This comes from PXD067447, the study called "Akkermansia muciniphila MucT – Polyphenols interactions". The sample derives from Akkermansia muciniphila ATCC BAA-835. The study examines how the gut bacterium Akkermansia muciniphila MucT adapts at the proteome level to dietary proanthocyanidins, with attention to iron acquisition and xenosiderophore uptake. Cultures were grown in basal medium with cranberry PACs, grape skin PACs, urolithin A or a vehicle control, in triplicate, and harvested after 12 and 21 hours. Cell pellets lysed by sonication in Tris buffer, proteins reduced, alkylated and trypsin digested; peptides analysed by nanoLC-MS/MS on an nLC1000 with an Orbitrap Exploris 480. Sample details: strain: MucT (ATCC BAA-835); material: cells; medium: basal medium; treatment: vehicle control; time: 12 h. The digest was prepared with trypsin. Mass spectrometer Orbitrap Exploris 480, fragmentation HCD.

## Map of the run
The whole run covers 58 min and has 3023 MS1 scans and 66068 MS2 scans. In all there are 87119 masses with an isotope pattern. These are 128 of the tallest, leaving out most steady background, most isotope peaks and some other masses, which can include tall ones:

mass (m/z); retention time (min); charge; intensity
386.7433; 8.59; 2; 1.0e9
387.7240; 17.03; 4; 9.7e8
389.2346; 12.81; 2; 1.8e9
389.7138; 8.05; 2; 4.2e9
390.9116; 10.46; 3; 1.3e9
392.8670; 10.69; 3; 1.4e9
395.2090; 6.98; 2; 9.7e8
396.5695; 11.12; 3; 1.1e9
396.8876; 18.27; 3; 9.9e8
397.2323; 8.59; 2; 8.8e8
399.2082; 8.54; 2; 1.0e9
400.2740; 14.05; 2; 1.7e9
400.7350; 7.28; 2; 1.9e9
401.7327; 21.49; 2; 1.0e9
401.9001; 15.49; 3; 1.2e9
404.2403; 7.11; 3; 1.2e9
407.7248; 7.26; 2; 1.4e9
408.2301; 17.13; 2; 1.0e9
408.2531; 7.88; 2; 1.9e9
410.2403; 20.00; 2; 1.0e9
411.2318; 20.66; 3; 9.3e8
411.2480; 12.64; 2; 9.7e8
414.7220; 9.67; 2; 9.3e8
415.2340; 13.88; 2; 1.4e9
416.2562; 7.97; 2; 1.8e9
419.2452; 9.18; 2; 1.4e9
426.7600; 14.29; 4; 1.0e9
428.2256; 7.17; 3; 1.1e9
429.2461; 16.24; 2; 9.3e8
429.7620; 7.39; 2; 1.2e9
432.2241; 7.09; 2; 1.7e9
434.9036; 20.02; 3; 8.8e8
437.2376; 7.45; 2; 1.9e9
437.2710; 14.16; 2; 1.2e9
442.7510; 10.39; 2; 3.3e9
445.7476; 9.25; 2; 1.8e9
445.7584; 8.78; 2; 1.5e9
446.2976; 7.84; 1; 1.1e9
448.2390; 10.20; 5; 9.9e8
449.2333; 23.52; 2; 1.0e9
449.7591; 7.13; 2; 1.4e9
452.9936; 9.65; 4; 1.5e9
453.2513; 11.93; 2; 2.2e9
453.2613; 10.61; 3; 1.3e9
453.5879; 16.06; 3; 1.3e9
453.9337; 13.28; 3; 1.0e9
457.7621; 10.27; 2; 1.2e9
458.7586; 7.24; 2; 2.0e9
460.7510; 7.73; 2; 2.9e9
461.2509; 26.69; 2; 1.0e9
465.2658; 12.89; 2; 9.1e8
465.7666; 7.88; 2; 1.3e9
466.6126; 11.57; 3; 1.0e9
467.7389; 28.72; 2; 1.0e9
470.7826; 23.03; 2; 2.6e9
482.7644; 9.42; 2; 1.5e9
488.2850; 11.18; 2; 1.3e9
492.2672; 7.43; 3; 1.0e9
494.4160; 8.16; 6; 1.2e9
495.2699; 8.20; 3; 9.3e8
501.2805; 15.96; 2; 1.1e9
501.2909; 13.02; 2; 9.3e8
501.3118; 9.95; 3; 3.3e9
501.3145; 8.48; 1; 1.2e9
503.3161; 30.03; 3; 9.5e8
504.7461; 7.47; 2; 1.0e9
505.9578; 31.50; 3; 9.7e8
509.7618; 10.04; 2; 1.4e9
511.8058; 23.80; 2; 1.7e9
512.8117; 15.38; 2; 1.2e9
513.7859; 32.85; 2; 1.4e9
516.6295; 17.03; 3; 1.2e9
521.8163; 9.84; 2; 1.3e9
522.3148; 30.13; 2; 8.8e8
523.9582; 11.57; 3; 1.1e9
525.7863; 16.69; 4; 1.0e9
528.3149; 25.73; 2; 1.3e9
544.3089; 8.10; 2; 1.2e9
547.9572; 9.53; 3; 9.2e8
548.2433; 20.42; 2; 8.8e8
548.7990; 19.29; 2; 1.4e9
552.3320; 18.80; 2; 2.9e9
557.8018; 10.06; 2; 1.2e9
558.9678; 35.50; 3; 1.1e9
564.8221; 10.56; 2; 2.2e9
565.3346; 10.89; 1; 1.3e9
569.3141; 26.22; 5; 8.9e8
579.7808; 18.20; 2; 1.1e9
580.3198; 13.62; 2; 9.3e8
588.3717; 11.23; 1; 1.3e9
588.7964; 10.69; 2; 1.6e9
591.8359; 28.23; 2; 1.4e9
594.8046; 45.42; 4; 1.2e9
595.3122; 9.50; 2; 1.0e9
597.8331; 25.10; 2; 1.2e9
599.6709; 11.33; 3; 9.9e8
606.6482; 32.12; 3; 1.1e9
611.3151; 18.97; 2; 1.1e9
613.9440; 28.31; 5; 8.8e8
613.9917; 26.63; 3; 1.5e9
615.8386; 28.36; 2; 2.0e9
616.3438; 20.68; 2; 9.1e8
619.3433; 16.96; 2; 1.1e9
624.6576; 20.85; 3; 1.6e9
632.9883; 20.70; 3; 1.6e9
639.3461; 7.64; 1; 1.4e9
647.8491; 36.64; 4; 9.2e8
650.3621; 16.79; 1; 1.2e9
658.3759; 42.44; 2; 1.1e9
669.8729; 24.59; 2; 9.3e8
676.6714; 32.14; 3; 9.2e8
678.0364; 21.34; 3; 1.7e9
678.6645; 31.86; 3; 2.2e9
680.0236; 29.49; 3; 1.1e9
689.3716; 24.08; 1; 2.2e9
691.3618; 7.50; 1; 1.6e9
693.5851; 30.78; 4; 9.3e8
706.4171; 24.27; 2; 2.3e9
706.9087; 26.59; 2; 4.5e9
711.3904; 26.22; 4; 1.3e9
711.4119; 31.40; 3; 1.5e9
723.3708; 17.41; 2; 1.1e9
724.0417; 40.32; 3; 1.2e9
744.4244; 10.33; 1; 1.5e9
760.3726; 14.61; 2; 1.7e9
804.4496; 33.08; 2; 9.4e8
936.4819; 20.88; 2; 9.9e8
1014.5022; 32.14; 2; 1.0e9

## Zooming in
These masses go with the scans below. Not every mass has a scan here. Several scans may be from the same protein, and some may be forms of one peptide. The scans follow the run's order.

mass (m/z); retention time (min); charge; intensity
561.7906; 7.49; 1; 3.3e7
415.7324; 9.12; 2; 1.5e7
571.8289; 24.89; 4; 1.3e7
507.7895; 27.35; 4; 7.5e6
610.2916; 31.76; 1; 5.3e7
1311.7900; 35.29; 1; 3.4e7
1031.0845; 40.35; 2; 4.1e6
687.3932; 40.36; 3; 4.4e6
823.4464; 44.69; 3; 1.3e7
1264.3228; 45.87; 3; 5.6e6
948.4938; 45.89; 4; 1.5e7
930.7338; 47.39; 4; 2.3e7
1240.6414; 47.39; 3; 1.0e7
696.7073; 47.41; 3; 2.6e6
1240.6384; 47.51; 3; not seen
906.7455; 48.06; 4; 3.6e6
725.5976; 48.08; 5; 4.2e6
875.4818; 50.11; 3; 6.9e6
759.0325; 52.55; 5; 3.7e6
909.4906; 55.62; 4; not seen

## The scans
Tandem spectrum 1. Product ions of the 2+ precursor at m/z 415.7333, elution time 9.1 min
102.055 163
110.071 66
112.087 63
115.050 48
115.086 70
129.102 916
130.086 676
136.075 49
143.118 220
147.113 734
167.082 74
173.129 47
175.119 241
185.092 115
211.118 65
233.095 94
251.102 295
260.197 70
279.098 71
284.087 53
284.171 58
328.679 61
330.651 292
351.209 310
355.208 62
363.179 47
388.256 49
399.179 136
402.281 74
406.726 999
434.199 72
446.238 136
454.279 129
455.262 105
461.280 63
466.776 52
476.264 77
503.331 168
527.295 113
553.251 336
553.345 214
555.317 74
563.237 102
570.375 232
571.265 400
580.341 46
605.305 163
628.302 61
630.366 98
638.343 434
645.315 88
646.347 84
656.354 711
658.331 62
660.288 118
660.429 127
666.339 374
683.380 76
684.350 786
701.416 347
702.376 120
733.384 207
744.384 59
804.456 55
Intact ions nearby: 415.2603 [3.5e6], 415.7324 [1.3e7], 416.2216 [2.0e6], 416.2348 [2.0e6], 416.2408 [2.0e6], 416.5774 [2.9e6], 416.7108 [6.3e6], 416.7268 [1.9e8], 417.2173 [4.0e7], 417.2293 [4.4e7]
What each peak is:
147.113	y1
260.197	y2
570.375	y5
701.416	y6
351.209	y6^2
571.265	b5
684.350	b6
129.102	y1-18
130.086	y1-17
553.345	y5-17
399.179	b3-18
553.251	b5-18
666.339	b6-18
102.055	a1
233.095	a2
656.354	a6
406.726	parent-18^2
112.087	immonium R-17
First choice: EMRPGLK
Estimated confidence: strong, 90%
Protein: Phosphoribosylformylglycinamidine synthase subunit PurL (purL, B2UP02)
Likely co-fragmented peptide: ARELGMR (2+, m/z 416.73): y1 175.119, y3 363.179, y4 476.264, b5 527.295, y5 605.305, b6 658.331

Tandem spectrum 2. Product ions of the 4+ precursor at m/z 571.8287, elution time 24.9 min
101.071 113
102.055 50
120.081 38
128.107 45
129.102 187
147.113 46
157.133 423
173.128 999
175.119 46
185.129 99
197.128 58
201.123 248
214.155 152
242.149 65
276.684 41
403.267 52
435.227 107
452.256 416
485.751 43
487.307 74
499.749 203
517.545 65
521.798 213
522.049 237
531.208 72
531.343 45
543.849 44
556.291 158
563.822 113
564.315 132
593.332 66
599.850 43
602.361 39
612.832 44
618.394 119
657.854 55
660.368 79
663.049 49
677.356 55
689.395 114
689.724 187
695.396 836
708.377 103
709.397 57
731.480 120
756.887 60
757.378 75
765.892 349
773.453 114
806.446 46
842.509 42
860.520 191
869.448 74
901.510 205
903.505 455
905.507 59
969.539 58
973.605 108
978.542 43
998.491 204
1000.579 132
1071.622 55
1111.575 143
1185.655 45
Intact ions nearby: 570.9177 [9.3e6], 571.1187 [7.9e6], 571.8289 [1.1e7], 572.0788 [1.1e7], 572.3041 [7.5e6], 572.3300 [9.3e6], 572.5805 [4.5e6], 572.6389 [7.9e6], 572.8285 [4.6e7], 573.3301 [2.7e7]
What each peak is:
147.113	y1
403.267	y3
618.394	y5
731.480	y6
860.520	y7
973.605	y8
487.307	y8^2
543.849	y9^2
709.397	y12^2
663.049	y17^3
695.396	y18^3
521.798	y18^4
201.123	b2
129.102	y1-18
842.509	y7-18
599.850	y10-17^2
173.128	a2
101.071	immonium Q
102.055	immonium E
522.049	y18^4 13C
First choice: TVPVRNLSSDELLELSKKQK
Estimated confidence: very strong, 99%
Protein: Phosphoribosylformylglycinamidine synthase subunit PurL (purL, B2UP02)
Likely co-fragmented peptide: AIDTENAVQLEDLKR (3+, m/z 572.30): y1 175.119, b2 185.129, y5 660.368, y6 773.453, y7 901.510, y8 1000.579, y9 1071.622, y10 1185.655

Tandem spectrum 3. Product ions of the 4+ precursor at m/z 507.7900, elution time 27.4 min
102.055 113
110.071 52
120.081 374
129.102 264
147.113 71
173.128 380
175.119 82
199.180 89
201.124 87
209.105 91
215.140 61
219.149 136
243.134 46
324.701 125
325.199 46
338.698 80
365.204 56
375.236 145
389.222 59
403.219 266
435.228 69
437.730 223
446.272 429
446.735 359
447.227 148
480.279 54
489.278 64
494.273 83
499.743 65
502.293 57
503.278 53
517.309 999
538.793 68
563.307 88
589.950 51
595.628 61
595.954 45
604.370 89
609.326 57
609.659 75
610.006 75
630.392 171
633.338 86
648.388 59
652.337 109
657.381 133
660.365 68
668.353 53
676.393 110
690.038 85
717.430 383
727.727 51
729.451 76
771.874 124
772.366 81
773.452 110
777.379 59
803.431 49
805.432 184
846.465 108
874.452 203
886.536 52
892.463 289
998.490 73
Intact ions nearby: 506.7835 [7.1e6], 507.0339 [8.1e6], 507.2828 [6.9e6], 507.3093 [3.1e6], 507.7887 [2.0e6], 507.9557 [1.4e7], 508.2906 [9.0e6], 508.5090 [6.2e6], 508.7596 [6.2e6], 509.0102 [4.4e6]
Relative to scan 2, this peptide measures about 256.15 Da lighter. The peaks in common include that scan's b2 and y1. Shifted by that mass, divided by the ion's charge: scan 2's y7 to 604.370 (y5 here), y18^3 to 610.006 (y16^3 here).
What each peak is:
147.113	y1
604.370	y5
610.006	y16^3
201.124	b2
129.102	y1-18
325.199	b6-18^2
173.128	a2
503.278	parent-18^4
102.055	immonium E
First choice: TVPVRNLSSDELLELSKK
Estimated confidence: weak, 60%
Protein: Phosphoribosylformylglycinamidine synthase subunit PurL (purL, B2UP02), if the peptide is right
Likely co-fragmented peptide: AHRPTLESIAASIR (3+, m/z 507.96): y1 175.119, b2 209.105, b3 365.204, y3 375.236, y4 446.272, y5 517.309, b5 563.307, y6 630.392, b6 676.393, y7 717.430, b7 805.432, y8 846.465, b8 892.463

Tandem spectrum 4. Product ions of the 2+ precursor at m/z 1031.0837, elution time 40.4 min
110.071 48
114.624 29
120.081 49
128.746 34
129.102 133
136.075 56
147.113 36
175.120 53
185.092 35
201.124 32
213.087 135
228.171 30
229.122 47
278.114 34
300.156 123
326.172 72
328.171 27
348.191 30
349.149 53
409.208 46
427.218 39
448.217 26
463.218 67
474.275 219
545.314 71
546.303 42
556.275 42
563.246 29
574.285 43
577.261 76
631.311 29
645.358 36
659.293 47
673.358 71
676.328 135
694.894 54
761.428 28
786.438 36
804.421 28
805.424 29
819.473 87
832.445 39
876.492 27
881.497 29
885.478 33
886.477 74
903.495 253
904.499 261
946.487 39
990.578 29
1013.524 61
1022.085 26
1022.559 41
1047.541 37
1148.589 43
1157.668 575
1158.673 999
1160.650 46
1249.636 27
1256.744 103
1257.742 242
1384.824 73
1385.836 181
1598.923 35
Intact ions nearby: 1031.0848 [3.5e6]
What each peak is:
175.120	y1
819.473	y7
1157.668	y11
1256.744	y12
1384.824	y13
229.122	b2
300.156	b3
463.218	b4
577.261	b5
676.328	b6
804.421	b7
903.495	b8
659.293	b6-17
885.478	b8-18
886.477	b8-17
201.124	a2
1022.085	parent-17^2
348.191	internal IAY
349.149	internal AYN
448.217	internal AYNV
645.358	internal PAYILS
136.075	immonium Y
805.424	b7 13C
904.499	b8 13C
1158.673	y11 13C
1257.742	y12 13C
1385.836	y13 13C
First choice: DIAYNVKVPAGIPAYILSR via the M+1 peak
Estimated confidence: very strong, 98%
Protein: RND efflux system, outer membrane lipoprotein, NodT family (Amuc_2043, B2UP82)

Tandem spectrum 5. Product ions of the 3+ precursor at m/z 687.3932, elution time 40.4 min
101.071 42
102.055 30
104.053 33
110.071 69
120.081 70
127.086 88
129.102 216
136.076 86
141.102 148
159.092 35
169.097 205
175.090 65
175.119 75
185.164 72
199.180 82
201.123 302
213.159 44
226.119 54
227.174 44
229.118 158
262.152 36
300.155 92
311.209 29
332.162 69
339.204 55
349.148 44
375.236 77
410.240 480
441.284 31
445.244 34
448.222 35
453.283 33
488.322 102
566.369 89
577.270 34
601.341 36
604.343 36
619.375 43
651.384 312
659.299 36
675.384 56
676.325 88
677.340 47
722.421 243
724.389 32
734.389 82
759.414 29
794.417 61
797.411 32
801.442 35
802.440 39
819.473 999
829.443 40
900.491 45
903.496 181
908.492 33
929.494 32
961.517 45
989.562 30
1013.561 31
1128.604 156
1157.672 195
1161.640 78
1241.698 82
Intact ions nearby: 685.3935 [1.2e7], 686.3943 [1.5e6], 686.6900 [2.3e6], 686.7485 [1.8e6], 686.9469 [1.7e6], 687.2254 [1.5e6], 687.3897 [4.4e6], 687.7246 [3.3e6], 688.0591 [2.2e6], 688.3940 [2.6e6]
What each peak is:
175.119	y1
262.152	y2
375.236	y3
488.322	y4
651.384	y5
722.421	y6
819.473	y7
410.240	y7^2
1157.672	y11
229.118	b2
300.155	b3
577.270	b5
676.325	b6
903.496	b8
1128.604	b11
1241.698	b12
802.440	y7-17
659.299	b6-17
201.123	a2
141.102	internal PA-28
169.097	internal PA
199.180	internal IL-28
226.119	internal PAG
227.174	internal IL
332.162	internal PAY
339.204	internal PAGI
441.284	internal NVKV
445.244	internal IPAY
448.222	internal AYNV
136.076	immonium Y
First choice: DIAYNVKVPAGIPAYILSR
Estimated confidence: very strong, 99%
Protein: RND efflux system, outer membrane lipoprotein, NodT family (Amuc_2043, B2UP82)

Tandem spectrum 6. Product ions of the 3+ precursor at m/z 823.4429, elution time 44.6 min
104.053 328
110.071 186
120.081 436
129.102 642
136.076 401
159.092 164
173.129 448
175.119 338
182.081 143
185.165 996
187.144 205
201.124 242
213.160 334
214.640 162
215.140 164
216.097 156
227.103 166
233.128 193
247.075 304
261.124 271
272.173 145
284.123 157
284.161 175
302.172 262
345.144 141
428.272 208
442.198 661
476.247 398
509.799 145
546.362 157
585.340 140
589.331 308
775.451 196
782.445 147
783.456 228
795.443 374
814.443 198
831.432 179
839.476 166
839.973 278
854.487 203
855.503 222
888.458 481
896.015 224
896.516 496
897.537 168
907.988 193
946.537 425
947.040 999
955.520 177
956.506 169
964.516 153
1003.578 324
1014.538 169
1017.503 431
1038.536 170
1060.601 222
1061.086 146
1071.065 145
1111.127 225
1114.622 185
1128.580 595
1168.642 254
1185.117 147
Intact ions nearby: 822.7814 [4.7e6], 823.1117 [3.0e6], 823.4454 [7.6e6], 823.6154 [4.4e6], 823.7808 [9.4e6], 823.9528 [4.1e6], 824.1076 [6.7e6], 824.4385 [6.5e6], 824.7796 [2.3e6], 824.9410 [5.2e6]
What each peak is:
182.081	y1
345.144	y2
442.198	y3
1071.065	y18^2
1128.580	y19^2
1185.117	y20^2
213.160	b2
185.165	a2
136.076	immonium Y
159.092	immonium W
First choice: VLDCDIANLKKLWKDGLTPYY
Estimated confidence: strong, 90%
Protein: Phosphoribosylformylglycinamidine synthase subunit PurL (purL, B2UP02)

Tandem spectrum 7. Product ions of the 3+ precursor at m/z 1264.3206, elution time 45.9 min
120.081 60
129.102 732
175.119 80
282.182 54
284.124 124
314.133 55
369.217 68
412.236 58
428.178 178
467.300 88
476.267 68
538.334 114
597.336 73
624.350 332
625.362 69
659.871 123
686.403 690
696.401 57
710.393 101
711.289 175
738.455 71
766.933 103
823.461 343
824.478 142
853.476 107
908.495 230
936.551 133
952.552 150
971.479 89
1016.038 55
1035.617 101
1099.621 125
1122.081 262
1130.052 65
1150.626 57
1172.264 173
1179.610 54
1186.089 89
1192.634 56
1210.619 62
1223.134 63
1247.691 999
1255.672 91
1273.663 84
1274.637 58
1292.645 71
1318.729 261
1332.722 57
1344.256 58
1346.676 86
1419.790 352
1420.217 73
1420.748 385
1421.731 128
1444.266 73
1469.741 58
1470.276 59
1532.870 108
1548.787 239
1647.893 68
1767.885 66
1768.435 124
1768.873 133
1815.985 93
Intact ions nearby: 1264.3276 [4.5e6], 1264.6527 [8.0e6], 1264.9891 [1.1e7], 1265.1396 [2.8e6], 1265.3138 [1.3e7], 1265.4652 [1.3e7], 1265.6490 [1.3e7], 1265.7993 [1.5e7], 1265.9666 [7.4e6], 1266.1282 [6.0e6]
What each peak is:
175.119	y1
476.267	y4
686.403	y6
823.461	y7
412.236	y7^2
936.551	y8
1035.617	y9
1150.626	y10
1247.691	y11
624.350	y11^2
1318.729	y12
659.871	y12^2
1419.790	y13
710.393	y13^2
1532.870	y14
766.933	y14^2
1647.893	y15
1815.985	y17
908.495	y17^2
1016.038	y19^2
1122.081	y21^2
1186.089	y23^2
1346.676	y25^2
1420.217	y26^2
1469.741	y27^2
1767.885	y33^2
467.300	b5
538.334	b6
625.362	b7
738.455	b8
853.476	b9
952.552	b10
1099.621	b11
1273.663	b12
1420.748	b13
1548.787	b15
1130.052	b22^2
120.081	b3-18^2
1255.672	b12-18
282.182	internal PIA
284.124	internal APD
314.133	internal PDT
369.217	internal PIAS
428.178	internal PDTN
First choice: GAKPIASLDVFC(pam)FGAPDTNPADITAPDVIHPLGIMR
Estimated confidence: strong, 90%
Protein: Phosphoribosylformylglycinamidine synthase subunit PurL (purL, B2UP02)

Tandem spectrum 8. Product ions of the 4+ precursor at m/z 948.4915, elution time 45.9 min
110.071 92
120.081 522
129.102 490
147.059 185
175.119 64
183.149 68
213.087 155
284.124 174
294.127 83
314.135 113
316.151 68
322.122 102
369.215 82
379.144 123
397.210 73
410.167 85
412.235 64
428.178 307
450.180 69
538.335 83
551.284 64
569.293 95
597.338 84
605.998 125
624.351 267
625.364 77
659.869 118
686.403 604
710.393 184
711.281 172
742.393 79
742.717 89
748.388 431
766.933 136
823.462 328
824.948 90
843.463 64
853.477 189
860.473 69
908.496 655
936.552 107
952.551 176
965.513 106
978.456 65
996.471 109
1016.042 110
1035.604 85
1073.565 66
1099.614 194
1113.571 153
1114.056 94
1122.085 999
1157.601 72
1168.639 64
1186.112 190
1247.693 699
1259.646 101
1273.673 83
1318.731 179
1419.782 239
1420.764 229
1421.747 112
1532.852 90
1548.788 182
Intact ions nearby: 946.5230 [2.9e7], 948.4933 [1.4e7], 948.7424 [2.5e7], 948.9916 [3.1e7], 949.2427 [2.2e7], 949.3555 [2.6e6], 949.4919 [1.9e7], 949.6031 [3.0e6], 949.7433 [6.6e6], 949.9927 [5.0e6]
Same neutral mass as scan 7, in a different charge state and at about the same time. Recurring here: that scan's y13, y13^2, y14, y14^2, y17^2, y19^2, y21^2 and y23^2.
What each peak is:
175.119	y1
686.403	y6
823.462	y7
412.235	y7^2
936.552	y8
1035.604	y9
1247.693	y11
624.351	y11^2
1318.731	y12
659.869	y12^2
1419.782	y13
710.393	y13^2
1532.852	y14
766.933	y14^2
908.496	y17^2
605.998	y17^3
965.513	y18^2
1016.042	y19^2
1073.565	y20^2
1122.085	y21^2
748.388	y21^3
1157.601	y22^2
1186.112	y23^2
1259.646	y24^2
538.335	b6
625.364	b7
853.477	b9
952.551	b10
1099.614	b11
1273.673	b12
1548.788	b15
1113.571	y21-17^2
120.081	b3-18^2
213.087	internal PD
284.124	internal APD
294.127	internal FC(pam)-28
314.135	internal PDT
316.151	internal SLD
322.122	internal FC(pam)
369.215	internal PIAS
379.144	internal C(pam)FG
397.210	internal PADI
428.178	internal PDTN
450.180	internal C(pam)FGA
569.293	internal PADITA
110.071	immonium H
First choice: GAKPIASLDVFC(pam)FGAPDTNPADITAPDVIHPLGIMR
Estimated confidence: strong, 90%
Protein: Phosphoribosylformylglycinamidine synthase subunit PurL (purL, B2UP02)

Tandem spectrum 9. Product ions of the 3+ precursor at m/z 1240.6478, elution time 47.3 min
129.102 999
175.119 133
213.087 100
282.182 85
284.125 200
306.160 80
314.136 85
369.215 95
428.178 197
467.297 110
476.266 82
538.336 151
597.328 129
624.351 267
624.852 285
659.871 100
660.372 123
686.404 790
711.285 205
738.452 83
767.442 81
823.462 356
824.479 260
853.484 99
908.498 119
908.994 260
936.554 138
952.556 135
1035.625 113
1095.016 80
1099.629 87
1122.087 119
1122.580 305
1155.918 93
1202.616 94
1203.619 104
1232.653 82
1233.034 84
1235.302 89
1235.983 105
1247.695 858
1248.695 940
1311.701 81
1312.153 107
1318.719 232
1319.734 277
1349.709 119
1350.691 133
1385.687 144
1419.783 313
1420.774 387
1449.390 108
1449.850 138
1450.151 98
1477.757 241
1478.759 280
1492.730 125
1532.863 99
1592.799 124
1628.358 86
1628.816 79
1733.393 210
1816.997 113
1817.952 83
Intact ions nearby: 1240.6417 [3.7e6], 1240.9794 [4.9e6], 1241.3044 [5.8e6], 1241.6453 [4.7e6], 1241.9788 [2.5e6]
Relative to scan 8, the neutral mass is about 71.02 Da lighter. Recurring here: scan 8's y11, y11^2, y12, y12^2, y13, y14, y17^2 and y21^2. Moved by the same mass: scan 8's b15 to 1477.757.
What each peak is:
175.119	y1
306.160	y2
476.266	y4
686.404	y6
823.462	y7
936.554	y8
1035.625	y9
1247.695	y11
624.351	y11^2
1318.719	y12
659.871	y12^2
1419.783	y13
1532.863	y14
908.498	y17^2
1122.087	y21^2
467.297	b5
538.336	b6
738.452	b8
853.484	b9
952.556	b10
1099.629	b11
1202.616	b12
1349.709	b13
1477.757	b15
282.182	internal PIA
284.125	internal APD
314.136	internal PDT
369.215	internal PIAS
428.178	internal PDTN
597.328	internal PIASLD
624.852	y11^2 13C
660.372	y12^2 13C
1122.580	y21^2 13C
1203.619	b12 13C
1248.695	y11 13C
1420.774	y13 13C
1478.759	b15 13C
First choice: GAKPIASLDVFCFGAPDTNPADITAPDVIHPLGIMR
Estimated confidence: strong, 90%
Protein: Phosphoribosylformylglycinamidine synthase subunit PurL (purL, B2UP02)

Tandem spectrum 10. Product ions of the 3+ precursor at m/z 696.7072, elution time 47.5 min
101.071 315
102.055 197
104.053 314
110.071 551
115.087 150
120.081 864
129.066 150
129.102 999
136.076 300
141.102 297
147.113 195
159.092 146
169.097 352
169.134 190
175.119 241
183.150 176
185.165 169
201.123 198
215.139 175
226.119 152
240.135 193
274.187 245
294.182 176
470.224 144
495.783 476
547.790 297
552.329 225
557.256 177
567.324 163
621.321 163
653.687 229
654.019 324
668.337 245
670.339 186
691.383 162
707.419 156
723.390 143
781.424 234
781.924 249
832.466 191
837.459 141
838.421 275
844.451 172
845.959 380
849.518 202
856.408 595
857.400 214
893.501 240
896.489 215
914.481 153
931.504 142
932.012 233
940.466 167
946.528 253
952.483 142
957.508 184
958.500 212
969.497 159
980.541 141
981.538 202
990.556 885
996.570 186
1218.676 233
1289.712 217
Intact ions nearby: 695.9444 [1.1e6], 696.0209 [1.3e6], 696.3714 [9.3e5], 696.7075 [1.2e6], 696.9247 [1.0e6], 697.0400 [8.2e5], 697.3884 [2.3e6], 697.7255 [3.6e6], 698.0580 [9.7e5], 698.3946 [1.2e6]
What each peak is:
147.113	y1
294.182	y2
707.419	y5
893.501	y6
990.556	y7
495.783	y7^2
552.329	y8^2
1218.676	y9
1289.712	y10
931.504	y16^2
653.687	y17^3
129.066	b2
226.119	b3
129.102	y1-18
101.071	a2
240.135	internal APA
470.224	internal PAATE
557.256	internal PAATES
844.451	internal PWWKVF
102.055	immonium E
120.081	immonium F
159.092	immonium W
654.019	y17^3 13C
932.012	y16^2 13C
First choice: GAPAATESIADLPWWKVFK via the M+1 peak
Estimated confidence: very strong, 99%
Protein: RND efflux system, outer membrane lipoprotein, NodT family (Amuc_2043, B2UP82)

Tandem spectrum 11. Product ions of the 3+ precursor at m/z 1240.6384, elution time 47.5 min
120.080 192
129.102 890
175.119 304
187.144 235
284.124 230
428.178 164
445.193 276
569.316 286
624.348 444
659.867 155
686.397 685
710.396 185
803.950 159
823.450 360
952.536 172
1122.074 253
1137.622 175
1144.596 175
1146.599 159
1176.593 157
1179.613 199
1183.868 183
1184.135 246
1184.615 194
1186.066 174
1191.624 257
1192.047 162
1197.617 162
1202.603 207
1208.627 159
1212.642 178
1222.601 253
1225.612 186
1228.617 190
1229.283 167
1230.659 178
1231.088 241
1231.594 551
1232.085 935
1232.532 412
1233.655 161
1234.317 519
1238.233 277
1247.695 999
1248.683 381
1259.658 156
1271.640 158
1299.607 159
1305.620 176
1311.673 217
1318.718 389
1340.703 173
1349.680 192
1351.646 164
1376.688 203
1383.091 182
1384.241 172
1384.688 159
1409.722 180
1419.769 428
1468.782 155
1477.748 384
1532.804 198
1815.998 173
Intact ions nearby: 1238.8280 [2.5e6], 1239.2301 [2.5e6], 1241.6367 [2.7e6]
The same precursor as scan 9 and at about the same time. The peaks in common include that scan's y6, y7, y11, y11^2, y12, y12^2, y13 and y21^2.
What each peak is:
175.119	y1
686.397	y6
823.450	y7
1247.695	y11
624.348	y11^2
1318.718	y12
659.867	y12^2
1419.769	y13
710.396	y13^2
1815.998	y17
1122.074	y21^2
1259.658	y24^2
1384.688	y26^2
952.536	b10
1202.603	b12
1349.680	b13
1477.748	b15
1230.659	y11-17
120.080	b3-18^2
1184.615	b12-18
1228.617	b25-17^2
284.124	internal APD
428.178	internal PDTN
First choice: GAKPIASLDVFCFGAPDTNPADITAPDVIHPLGIMR
Estimated confidence: strong, 90%
Protein: Phosphoribosylformylglycinamidine synthase subunit PurL (purL, B2UP02)

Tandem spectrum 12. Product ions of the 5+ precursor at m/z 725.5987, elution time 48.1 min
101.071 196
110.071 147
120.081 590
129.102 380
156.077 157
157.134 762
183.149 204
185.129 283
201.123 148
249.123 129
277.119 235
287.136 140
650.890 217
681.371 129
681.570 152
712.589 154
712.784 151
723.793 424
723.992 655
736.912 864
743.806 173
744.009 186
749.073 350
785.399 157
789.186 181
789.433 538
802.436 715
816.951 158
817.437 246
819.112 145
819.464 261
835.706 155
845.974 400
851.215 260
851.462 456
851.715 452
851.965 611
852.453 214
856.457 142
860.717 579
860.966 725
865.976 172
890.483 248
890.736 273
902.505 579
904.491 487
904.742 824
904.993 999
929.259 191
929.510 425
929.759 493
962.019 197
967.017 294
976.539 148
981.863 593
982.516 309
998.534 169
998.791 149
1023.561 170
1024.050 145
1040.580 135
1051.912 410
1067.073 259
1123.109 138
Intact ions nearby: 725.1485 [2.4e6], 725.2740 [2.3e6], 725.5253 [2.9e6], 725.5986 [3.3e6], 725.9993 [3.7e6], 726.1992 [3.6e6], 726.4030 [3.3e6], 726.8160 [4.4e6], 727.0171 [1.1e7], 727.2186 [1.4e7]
What each peak is:
650.890	y11^2
736.912	y13^2
802.436	y14^2
851.965	y15^2
902.505	y16^2
967.017	y17^2
1023.561	y18^2
1067.073	y19^2
981.863	y26^3
1051.912	y28^3
185.129	b2
157.134	a2
287.136	internal TGQ
101.071	immonium Q
120.081	immonium F
First choice: ALTGQPLPDKDLNKSLETVMGDFAIVSREPIIR
Estimated confidence: strong, 90%
Protein: Phosphoribosylformylglycinamidine synthase subunit PurL (purL, B2UP02)

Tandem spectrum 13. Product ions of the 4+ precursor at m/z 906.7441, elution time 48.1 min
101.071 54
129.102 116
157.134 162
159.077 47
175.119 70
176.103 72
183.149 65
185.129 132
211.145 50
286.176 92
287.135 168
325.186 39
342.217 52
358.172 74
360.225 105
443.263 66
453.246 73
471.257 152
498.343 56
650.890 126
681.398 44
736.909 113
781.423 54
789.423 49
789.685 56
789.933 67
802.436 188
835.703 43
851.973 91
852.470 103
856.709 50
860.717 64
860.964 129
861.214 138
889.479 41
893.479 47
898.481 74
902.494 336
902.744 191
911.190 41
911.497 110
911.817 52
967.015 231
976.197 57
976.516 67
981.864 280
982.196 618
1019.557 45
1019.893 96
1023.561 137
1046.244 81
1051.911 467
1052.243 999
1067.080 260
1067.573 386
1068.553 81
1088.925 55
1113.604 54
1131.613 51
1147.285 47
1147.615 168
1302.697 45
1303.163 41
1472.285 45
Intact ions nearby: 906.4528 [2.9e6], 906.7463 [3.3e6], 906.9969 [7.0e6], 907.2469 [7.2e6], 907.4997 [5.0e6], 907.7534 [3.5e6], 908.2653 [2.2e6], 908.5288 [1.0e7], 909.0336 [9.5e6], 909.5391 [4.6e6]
Same neutral mass as scan 12, at another charge and at about the same time. Shared peaks include that scan's y14^2, y15^2, y16^2, y17^2, y18^2, y19^2, y26^3 and y28^3.
What each peak is:
175.119	y1
498.343	y4
650.890	y11^2
736.909	y13^2
802.436	y14^2
851.973	y15^2
902.494	y16^2
967.015	y17^2
1023.561	y18^2
1067.080	y19^2
1472.285	y26^2
981.864	y26^3
1019.557	y27^3
1051.911	y28^3
1113.604	y30^3
1147.285	y31^3
860.717	y31^4
185.129	b2
286.176	b3
471.257	b5
681.398	b7
893.479	b9
789.933	b15^2
325.186	b4-18
453.246	b5-18
781.423	b15-17^2
1067.573	b20-18^2
157.134	a2
443.263	a5
159.077	internal TG
183.149	internal PL-28
211.145	internal PL
287.135	internal TGQ
101.071	immonium Q
852.470	y15^2 13C
860.964	y31^4 13C
861.214	y31^4 13C2
982.196	y26^3 13C
1019.893	y27^3 13C
1052.243	y28^3 13C
1147.615	y31^3 13C
First choice: ALTGQPLPDKDLNKSLETVMGDFAIVSREPIIR
Estimated confidence: very strong, 99%
Protein: Phosphoribosylformylglycinamidine synthase subunit PurL (purL, B2UP02)

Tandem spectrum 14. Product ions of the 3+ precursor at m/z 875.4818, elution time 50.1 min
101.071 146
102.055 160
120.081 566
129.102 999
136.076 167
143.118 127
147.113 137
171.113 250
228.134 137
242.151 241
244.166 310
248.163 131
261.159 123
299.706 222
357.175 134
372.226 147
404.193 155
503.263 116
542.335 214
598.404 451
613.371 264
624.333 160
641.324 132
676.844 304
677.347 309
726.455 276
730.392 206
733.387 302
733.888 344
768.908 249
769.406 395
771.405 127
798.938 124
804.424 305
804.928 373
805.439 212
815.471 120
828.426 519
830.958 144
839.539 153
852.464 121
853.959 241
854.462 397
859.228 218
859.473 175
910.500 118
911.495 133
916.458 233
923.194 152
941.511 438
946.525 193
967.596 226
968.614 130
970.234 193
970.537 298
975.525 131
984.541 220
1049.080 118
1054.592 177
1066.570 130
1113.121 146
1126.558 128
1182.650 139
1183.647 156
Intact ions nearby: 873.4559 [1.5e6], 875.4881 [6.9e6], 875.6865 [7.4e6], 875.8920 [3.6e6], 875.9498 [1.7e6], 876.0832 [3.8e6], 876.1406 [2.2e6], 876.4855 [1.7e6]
What each peak is: none
First choice: none found

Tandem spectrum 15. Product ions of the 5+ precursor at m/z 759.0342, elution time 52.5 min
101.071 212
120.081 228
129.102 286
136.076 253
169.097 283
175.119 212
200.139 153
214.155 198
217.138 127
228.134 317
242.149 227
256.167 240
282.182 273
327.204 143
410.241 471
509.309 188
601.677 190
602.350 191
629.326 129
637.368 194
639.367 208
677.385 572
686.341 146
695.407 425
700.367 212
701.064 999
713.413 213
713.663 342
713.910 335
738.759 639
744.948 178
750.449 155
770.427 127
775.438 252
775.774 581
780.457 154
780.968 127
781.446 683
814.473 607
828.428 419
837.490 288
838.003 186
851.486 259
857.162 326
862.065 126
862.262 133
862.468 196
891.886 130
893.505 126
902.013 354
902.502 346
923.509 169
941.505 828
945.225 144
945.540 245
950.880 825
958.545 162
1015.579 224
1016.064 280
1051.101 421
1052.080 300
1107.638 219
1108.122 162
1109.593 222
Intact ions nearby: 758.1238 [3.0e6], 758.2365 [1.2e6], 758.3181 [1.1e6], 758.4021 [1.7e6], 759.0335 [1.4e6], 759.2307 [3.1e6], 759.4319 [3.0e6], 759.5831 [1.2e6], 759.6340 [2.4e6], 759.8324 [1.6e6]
What each peak is:
175.119	y1
695.407	y13^2
744.948	y14^2
780.457	y15^2
837.490	y16^2
902.013	y17^2
601.677	y17^3
958.545	y18^2
639.367	y18^3
1015.579	y19^2
677.385	y19^3
1051.101	y20^2
701.064	y20^3
1107.638	y21^2
738.759	y21^3
781.446	y22^3
814.473	y23^3
857.162	y24^3
950.880	y27^3
256.167	b3
327.204	b4
629.326	b7
700.367	b8
828.428	b9
941.505	b10
1109.593	b12
945.540	y8-17
893.505	y17-17^2
923.509	b10-18
169.097	internal PA
200.139	internal QV-28
214.155	internal QI-28
228.134	internal QV
242.149	internal QI
282.182	internal IPA
410.241	internal AQIP
509.309	internal PAIQV
637.368	internal PAIQVQ
101.071	immonium Q
First choice: AALASSQAQIPAIQVQIANLENAVSVLAGRAPGHIRR
Estimated confidence: very strong, 99%
Protein: RND efflux system, outer membrane lipoprotein, NodT family (Amuc_2043, B2UP82)

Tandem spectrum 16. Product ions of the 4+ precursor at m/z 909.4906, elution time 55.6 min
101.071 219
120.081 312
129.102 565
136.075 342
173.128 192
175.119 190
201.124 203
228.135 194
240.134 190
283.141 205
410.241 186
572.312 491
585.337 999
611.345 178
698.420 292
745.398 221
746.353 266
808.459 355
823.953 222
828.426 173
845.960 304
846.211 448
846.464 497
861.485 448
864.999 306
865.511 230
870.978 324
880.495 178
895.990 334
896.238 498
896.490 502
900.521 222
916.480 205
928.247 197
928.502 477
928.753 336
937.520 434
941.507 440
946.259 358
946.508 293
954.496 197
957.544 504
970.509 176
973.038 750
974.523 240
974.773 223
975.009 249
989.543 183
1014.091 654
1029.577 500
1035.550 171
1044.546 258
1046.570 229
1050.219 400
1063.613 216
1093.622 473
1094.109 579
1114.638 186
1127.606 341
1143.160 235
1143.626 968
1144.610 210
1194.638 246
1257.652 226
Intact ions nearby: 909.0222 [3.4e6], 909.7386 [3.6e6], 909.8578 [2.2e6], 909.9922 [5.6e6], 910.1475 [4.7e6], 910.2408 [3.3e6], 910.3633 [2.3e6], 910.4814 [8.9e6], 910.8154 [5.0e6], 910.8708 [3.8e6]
What each peak is:
175.119	y1
808.459	y14^2
864.999	y15^2
900.521	y16^2
957.544	y17^2
1014.091	y18^2
1063.613	y19^2
1035.550	b28^3
746.353	b13-18^2
101.071	immonium Q
120.081	immonium F
136.075	immonium Y
First choice: AEFLAARNDYEQTVLNALAEVSSTLIQRDKLR
Estimated confidence: strong, 90%
Protein: RND efflux system, outer membrane lipoprotein, NodT family (Amuc_2043, B2UP82)
Likely co-fragmented peptide: ITPEGIFIEQLETNPGQYIPEALR (3+, m/z 910.15): y5 585.337, y6 698.420, y7 861.485, y8 989.543, y9 1046.570, y11 1257.652

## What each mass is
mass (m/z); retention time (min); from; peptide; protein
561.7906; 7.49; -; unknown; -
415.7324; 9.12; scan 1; EMRPGLK; purL
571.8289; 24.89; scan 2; TVPVRNLSSDELLELSKKQK; purL
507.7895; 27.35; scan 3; TVPVRNLSSDELLELSKK (uncertain); purL, if the peptide is right
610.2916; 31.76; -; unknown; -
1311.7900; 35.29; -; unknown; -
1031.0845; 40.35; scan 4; DIAYNVKVPAGIPAYILSR via the M+1 peak; RND efflux system, outer membrane lipoprotein, NodT family (B2UP82)
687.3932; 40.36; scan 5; DIAYNVKVPAGIPAYILSR; RND efflux system, outer membrane lipoprotein, NodT family (B2UP82)
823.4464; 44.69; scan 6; VLDCDIANLKKLWKDGLTPYY; purL
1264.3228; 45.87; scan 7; GAKPIASLDVFC(pam)FGAPDTNPADITAPDVIHPLGIMR; purL
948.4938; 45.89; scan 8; GAKPIASLDVFC(pam)FGAPDTNPADITAPDVIHPLGIMR; purL
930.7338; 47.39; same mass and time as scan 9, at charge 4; GAKPIASLDVFCFGAPDTNPADITAPDVIHPLGIMR; purL
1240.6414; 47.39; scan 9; GAKPIASLDVFCFGAPDTNPADITAPDVIHPLGIMR; purL
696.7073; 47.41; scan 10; GAPAATESIADLPWWKVFK via the M+1 peak; RND efflux system, outer membrane lipoprotein, NodT family (B2UP82)
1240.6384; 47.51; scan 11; GAKPIASLDVFCFGAPDTNPADITAPDVIHPLGIMR; purL
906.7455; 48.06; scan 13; ALTGQPLPDKDLNKSLETVMGDFAIVSREPIIR; purL
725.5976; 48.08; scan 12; ALTGQPLPDKDLNKSLETVMGDFAIVSREPIIR; purL
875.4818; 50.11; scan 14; unknown; -
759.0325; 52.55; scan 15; AALASSQAQIPAIQVQIANLENAVSVLAGRAPGHIRR; RND efflux system, outer membrane lipoprotein, NodT family (B2UP82)
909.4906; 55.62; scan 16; AEFLAARNDYEQTVLNALAEVSSTLIQRDKLR; RND efflux system, outer membrane lipoprotein, NodT family (B2UP82)

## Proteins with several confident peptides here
- Scans 1, 2, 6, 7, 8, 9, 11, 12 and 13: 5 peptides of Phosphoribosylformylglycinamidine synthase subunit PurL (purL, B2UP02). These scans cover residues 8-27, 164-199, 249-255, 435-467 and 780-800 of its 800 residues. Scan 3 may belong here too.
- Scans 4, 5, 10, 15 and 16: 4 peptides of RND efflux system, outer membrane lipoprotein, NodT family (Amuc_2043, B2UP82). These scans cover residues 41-59, 225-261, 267-285 and 362-393 of its 477 residues.